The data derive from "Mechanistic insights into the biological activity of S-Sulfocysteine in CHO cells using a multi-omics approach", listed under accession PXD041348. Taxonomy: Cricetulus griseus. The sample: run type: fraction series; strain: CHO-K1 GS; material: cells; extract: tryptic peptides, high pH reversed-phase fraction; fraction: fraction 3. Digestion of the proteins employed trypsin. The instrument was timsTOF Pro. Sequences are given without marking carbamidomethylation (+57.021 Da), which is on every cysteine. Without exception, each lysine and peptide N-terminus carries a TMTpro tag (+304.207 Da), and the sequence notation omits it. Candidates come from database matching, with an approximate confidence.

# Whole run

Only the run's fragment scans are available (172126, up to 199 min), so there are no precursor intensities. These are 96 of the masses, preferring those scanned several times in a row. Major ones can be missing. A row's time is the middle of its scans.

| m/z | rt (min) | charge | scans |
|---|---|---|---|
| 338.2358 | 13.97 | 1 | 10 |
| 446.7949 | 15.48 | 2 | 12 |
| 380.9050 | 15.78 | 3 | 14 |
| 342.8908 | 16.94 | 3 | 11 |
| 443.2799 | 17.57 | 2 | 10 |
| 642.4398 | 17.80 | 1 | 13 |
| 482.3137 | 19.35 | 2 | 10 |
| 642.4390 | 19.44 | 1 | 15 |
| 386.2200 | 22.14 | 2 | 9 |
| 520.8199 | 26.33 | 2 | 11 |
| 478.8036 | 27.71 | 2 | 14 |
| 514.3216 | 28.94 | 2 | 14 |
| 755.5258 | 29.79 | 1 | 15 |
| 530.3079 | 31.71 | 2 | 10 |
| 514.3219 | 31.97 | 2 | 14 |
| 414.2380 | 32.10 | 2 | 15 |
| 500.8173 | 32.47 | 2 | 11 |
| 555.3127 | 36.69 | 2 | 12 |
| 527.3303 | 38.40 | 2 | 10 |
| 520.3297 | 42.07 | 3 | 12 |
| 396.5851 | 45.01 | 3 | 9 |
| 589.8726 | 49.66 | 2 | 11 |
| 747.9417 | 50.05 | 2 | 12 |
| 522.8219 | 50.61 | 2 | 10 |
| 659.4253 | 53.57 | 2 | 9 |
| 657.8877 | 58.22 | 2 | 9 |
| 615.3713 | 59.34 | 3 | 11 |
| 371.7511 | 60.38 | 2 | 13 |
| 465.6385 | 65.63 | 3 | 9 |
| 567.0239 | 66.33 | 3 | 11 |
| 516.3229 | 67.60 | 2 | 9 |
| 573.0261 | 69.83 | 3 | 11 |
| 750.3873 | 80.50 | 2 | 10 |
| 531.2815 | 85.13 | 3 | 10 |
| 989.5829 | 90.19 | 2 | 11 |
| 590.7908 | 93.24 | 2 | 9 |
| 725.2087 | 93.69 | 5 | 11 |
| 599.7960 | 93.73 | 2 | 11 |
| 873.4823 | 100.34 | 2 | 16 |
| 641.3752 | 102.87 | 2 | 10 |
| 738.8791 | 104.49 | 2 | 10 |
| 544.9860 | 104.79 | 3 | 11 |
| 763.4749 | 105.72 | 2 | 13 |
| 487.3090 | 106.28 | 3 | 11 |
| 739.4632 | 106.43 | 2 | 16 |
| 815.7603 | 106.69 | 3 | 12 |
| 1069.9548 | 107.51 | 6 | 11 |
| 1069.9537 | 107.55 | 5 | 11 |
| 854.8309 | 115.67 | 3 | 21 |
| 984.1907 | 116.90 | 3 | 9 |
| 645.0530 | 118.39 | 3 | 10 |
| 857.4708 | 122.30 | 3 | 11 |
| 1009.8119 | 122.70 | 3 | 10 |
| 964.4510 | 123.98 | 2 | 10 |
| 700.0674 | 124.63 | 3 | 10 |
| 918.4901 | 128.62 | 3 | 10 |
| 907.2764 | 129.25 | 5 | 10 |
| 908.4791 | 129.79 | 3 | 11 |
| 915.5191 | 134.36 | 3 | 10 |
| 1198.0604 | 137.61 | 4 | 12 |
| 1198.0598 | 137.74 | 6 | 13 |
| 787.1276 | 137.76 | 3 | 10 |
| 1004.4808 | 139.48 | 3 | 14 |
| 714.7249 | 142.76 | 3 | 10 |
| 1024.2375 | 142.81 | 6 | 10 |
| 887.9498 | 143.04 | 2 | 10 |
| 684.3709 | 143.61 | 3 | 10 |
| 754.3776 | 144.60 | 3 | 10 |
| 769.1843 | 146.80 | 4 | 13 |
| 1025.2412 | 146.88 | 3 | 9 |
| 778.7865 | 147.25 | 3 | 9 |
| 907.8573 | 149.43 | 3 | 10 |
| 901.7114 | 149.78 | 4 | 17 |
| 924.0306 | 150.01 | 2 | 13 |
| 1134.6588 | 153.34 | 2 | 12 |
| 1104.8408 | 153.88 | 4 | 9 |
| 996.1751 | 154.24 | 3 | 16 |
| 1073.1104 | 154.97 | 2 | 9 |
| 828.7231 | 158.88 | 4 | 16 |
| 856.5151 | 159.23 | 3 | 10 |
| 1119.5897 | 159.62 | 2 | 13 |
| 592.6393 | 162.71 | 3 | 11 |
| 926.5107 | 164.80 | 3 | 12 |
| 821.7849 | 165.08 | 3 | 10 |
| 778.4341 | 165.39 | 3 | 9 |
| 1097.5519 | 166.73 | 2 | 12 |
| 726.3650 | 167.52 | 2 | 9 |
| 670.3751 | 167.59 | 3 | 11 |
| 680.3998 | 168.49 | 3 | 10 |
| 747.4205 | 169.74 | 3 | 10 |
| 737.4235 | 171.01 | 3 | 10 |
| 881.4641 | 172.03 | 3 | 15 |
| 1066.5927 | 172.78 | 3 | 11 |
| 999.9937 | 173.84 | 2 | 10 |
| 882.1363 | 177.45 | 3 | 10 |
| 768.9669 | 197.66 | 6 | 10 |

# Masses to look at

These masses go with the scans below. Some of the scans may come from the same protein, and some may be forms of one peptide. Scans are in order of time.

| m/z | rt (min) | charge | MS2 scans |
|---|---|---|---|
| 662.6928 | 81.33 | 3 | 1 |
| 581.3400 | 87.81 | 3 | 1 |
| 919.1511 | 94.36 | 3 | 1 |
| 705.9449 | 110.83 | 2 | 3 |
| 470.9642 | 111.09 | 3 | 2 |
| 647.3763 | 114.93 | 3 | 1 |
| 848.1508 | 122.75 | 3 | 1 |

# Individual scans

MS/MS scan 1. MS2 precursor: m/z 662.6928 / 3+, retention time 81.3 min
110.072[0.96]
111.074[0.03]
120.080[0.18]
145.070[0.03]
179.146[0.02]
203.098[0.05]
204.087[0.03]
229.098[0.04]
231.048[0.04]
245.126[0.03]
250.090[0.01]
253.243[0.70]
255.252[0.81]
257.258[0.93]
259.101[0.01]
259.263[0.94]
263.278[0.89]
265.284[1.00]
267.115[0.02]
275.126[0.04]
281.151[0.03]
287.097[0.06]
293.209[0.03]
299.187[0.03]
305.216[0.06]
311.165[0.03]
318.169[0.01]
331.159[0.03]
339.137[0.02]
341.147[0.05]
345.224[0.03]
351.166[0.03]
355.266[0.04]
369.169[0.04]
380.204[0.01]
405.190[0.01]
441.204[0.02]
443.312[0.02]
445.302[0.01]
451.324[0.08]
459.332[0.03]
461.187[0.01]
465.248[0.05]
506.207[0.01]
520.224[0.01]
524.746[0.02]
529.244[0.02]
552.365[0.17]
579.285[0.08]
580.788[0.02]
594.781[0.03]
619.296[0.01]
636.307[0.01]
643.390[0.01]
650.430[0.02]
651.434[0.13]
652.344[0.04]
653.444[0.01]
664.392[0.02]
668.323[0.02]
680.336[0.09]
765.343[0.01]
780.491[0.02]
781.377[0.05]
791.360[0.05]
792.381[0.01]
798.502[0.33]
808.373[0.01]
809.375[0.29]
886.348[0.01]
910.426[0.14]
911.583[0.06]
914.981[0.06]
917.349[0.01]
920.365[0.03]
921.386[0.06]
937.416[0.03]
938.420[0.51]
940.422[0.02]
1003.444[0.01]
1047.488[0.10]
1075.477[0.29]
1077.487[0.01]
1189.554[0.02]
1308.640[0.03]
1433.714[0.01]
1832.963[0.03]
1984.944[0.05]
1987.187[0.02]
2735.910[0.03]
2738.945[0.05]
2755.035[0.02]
Possible sequences:
#1 CNTEEHIFVTK (prob. 99%)
Source protein: Lysosome-associated membrane glycoprotein 1 (LAMP1, P49129)
Marked peaks: 451.324 y1; 552.365 y2; 651.434 y3; 798.502 y4; 911.583 y5; 465.248 b1; 579.285 b2; 680.336 b3; 809.375 b4; 938.420 b5; 1075.477 b6; 594.781 b7 2+; 668.323 b8 2+; 780.491 y4-H2O; 791.360 b4-H2O; 921.386 b5-NH3; 529.244 b6-H2O 2+; 652.344 a3; 781.377 a4; 910.426 a5; 1047.488 a6; 110.072 imm. H; 120.080 imm. F; 305.216 tag ion; 111.074 imm. H M+1

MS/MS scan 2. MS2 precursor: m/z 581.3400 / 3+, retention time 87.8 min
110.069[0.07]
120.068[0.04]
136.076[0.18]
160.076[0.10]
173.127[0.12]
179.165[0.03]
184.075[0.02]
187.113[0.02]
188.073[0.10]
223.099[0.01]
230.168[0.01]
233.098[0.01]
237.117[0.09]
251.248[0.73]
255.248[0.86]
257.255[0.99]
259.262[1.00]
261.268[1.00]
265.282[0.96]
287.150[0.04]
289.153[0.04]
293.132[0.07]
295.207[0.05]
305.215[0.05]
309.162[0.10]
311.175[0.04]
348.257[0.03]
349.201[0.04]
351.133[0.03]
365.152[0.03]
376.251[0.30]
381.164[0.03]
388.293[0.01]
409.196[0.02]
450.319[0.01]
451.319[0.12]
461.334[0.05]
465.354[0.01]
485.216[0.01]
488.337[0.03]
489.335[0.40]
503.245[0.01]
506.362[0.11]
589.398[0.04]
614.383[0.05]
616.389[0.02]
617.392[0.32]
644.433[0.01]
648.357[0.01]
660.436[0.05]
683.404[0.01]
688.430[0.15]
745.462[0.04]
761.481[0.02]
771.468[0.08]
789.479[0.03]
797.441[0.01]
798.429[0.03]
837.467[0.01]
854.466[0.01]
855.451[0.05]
Possible sequences:
#1 ALQATVGNS[Dehydrated]YK (prob. 60%)
#2 ALQAT[Dehydrated]VGNSYK (prob. 25%)
Source protein: Lysosome-associated membrane glycoprotein 1 (LAMP1, P49129)
Marked peaks (best match): 451.319 y1; 614.383 y2; 683.404 y3; 797.441 y4; 854.466 y5; 376.251 b1; 489.335 b2; 617.392 b3; 688.430 b4; 789.479 b5; 771.468 b5-H2O; 348.257 a1; 589.398 a3; 660.436 a4; 761.481 a5; 136.076 imm. Y; 305.215 tag ion

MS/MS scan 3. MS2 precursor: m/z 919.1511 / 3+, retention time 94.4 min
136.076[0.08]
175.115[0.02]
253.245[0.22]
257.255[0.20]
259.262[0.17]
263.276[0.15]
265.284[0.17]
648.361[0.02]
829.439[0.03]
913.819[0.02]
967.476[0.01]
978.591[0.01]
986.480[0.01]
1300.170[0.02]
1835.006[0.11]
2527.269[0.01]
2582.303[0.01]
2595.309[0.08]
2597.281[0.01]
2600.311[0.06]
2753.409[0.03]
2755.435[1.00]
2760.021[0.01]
Possible sequences:
#1 SQQYSSIYGASVSDEELKR (prob. 60%)
Source protein: Coiled-coil-helix-coiled-coil-helix domain containing 3 (Chchd3, G3HH22), if the peptide is right
Marked peaks: 978.591 y5; 829.439 y12 2+; 648.361 b3; 967.476 b6-H2O; 2755.435 p; 136.076 imm. Y

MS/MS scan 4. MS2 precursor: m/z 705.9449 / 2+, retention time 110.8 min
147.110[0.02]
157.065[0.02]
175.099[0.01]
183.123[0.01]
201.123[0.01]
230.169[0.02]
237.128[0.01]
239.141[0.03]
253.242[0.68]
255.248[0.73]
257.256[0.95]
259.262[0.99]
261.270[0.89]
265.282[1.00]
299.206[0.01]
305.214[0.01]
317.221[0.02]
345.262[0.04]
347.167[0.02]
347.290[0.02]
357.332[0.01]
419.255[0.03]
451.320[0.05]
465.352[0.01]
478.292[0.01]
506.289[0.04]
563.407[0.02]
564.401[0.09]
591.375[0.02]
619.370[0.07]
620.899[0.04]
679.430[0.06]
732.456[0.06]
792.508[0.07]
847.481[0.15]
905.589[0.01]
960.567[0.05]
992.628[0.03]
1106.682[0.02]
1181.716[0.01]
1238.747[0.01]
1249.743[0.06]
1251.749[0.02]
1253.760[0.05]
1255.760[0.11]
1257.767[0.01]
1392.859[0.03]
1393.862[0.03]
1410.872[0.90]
Possible sequences:
#1 NSILDLK (prob. 90%)
Source protein: Lysosome-associated membrane glycoprotein 1 (LAMP1, P49129)
Marked peaks: 451.320 y1; 564.401 y2; 679.430 y3; 792.508 y4; 905.589 y5; 992.628 y6; 419.255 b1; 506.289 b2; 619.370 b3; 732.456 b4; 847.481 b5; 960.567 b6; 478.292 a2; 591.375 a3; 1410.872 p; 305.214 tag ion

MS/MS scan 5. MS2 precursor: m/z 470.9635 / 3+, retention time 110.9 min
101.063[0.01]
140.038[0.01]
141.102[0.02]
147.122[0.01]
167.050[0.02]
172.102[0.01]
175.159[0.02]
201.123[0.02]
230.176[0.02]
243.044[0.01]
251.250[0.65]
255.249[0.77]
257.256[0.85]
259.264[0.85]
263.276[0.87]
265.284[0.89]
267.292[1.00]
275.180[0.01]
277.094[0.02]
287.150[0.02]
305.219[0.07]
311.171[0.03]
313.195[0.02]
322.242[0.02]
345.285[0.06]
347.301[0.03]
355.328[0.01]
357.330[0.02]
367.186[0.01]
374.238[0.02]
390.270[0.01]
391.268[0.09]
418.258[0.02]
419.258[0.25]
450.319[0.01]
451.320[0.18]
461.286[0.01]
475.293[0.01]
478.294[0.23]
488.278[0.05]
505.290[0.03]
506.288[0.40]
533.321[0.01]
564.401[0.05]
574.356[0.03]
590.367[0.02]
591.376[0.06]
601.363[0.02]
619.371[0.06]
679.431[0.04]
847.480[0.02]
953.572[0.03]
Same neutral mass as scan 4, in a different charge state and at about the same time. The peaks in common include that scan's b1, b2, b3, b5, y1, y2 and y3.
Possible sequences:
#1 NSILDLK (prob. 99%)
Source protein: Lysosome-associated membrane glycoprotein 1 (LAMP1, P49129)
Marked peaks: 451.320 y1; 564.401 y2; 679.431 y3; 419.258 b1; 506.288 b2; 619.371 b3; 847.480 b5; 488.278 b2-H2O; 601.363 b3-H2O; 391.268 a1; 478.294 a2; 591.376 a3

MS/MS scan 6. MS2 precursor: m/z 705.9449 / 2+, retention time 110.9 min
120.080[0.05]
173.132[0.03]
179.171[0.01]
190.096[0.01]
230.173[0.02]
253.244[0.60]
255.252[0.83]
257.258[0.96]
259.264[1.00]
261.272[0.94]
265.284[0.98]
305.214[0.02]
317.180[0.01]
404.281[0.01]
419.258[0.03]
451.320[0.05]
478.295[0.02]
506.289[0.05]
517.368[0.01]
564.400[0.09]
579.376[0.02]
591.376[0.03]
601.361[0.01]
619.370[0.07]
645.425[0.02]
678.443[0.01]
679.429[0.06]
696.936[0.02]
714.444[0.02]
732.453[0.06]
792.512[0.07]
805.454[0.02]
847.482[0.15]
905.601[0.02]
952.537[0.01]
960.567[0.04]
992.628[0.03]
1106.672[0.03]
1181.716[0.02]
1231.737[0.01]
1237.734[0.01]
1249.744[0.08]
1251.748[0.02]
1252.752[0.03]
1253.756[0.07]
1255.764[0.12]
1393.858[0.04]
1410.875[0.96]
Same precursor as scan 4 and at about the same time. The peaks in common include scan 4's b5, b6, y1, y2, y3, y4, y5 and y6.
Possible sequences:
#1 NSILDLK (prob. 90%)
Source protein: Lysosome-associated membrane glycoprotein 1 (LAMP1, P49129)
Marked peaks: 451.320 y1; 564.400 y2; 679.429 y3; 792.512 y4; 905.601 y5; 992.628 y6; 419.258 b1; 506.289 b2; 619.370 b3; 732.453 b4; 847.482 b5; 960.567 b6; 601.361 b3-H2O; 714.444 b4-H2O; 478.295 a2; 591.376 a3; 696.936 p-H2O 2+; 1410.875 p; 305.214 tag ion

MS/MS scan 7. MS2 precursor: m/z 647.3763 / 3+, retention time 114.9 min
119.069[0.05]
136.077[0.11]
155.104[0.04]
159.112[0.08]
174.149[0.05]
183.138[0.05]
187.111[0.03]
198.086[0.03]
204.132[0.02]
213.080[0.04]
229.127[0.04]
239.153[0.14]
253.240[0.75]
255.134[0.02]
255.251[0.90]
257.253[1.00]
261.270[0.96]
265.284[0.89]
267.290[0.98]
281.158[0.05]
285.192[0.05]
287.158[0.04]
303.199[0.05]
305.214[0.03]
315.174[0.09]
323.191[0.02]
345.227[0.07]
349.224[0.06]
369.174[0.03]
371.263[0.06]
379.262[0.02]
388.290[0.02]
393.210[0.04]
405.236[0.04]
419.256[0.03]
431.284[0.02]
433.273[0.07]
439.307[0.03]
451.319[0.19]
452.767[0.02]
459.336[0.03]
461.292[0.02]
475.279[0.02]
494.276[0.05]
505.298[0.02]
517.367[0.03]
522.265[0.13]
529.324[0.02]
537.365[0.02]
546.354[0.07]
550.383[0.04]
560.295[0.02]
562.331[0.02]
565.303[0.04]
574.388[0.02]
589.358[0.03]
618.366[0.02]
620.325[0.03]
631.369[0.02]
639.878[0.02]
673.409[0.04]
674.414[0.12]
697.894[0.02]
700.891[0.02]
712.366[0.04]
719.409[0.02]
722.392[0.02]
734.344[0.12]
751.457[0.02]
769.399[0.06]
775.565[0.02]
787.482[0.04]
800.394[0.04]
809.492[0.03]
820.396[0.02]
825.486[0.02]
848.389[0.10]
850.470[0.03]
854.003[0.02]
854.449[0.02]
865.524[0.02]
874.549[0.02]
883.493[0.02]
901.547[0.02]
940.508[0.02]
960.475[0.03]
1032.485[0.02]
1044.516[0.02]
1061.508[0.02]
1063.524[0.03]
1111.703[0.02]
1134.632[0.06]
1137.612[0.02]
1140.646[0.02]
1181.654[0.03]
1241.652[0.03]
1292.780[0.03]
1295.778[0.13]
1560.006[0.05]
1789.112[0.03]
Possible sequences:
#1 QLQINVDCTLK (prob. 90%)
Source protein: TGF-beta-activated kinase 1 and MAP3K7-binding protein 3 isoform X1 (Tab3, A0A9J7GPP0)
Marked peaks: 451.319 y1; 825.486 y4; 940.508 y5; 697.894 y9 2+; 433.273 b1; 546.354 b2; 674.414 b3; 901.547 b5; 529.324 b2-NH3; 305.214 tag ion

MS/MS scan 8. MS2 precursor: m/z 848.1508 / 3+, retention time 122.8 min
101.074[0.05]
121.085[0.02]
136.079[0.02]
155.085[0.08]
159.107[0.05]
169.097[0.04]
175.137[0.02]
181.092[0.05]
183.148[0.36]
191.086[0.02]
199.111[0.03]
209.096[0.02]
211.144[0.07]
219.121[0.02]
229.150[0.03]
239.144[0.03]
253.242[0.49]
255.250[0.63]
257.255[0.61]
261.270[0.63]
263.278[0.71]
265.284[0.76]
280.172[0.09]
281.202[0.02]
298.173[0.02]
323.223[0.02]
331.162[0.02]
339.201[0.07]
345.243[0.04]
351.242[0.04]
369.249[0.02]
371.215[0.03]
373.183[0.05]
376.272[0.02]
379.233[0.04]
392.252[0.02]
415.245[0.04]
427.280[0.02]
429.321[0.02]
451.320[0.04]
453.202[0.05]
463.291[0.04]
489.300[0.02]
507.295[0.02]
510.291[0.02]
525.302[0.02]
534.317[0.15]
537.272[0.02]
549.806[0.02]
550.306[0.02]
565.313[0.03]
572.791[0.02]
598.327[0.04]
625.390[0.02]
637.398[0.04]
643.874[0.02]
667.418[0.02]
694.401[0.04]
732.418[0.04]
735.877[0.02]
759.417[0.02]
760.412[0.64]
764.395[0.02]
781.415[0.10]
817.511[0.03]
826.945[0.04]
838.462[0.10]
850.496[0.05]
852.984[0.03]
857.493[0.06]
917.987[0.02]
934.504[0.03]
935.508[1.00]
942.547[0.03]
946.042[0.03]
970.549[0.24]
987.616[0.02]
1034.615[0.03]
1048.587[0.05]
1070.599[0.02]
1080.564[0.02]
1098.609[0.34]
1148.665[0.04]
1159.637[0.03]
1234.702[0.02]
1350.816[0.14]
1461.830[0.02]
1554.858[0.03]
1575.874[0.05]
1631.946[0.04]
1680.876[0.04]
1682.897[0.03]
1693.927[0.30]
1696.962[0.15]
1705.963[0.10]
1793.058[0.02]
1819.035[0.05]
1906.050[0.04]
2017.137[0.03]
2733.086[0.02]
Possible sequences:
#1 SAAPEPIQPISVIPGSGGEK (prob. 99%)
Source protein: TGF-beta-activated kinase 1 and MAP3K7-binding protein 3 isoform X1 (Tab3, A0A9J7GPP0)
Marked peaks: 451.320 y1; 694.401 y4; 838.462 y6; 935.508 y7; 1048.587 y8; 1234.702 y10; 392.252 b1; 463.291 b2; 534.317 b3; 760.412 b5; 970.549 b7; 1098.609 b8; 1906.050 b17; 1554.858 y13-H2O; 732.418 a5; 298.173 int(PIS); 339.201 int(PIQ)

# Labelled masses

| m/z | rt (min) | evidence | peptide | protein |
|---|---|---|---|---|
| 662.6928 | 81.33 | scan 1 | CNTEEHIFVTK | LAMP1 |
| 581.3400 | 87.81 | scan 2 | ALQATVGNS[Dehydrated]YK (site uncertain) | LAMP1 |
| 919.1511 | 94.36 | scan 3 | SQQYSSIYGASVSDEELKR (uncertain) | Chchd3, if the peptide is right |
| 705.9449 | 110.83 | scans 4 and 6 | NSILDLK | LAMP1 |
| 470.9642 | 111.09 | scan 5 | NSILDLK | LAMP1 |
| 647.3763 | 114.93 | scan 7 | QLQINVDCTLK | Tab3 |
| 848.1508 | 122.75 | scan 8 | SAAPEPIQPISVIPGSGGEK | Tab3 |

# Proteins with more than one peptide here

- Scans 1, 2, 4, 5 and 6: 3 peptides of Lysosome-associated membrane glycoprotein 1 (LAMP1, P49129). These scans cover residues 273-279 and 317-338 of its 407 residues.
- Scans 7 and 8: 2 peptides of TGF-beta-activated kinase 1 and MAP3K7-binding protein 3 isoform X1 (Tab3, A0A9J7GPP0). These scans cover residues 489-508 and 595-605 of its 724 residues.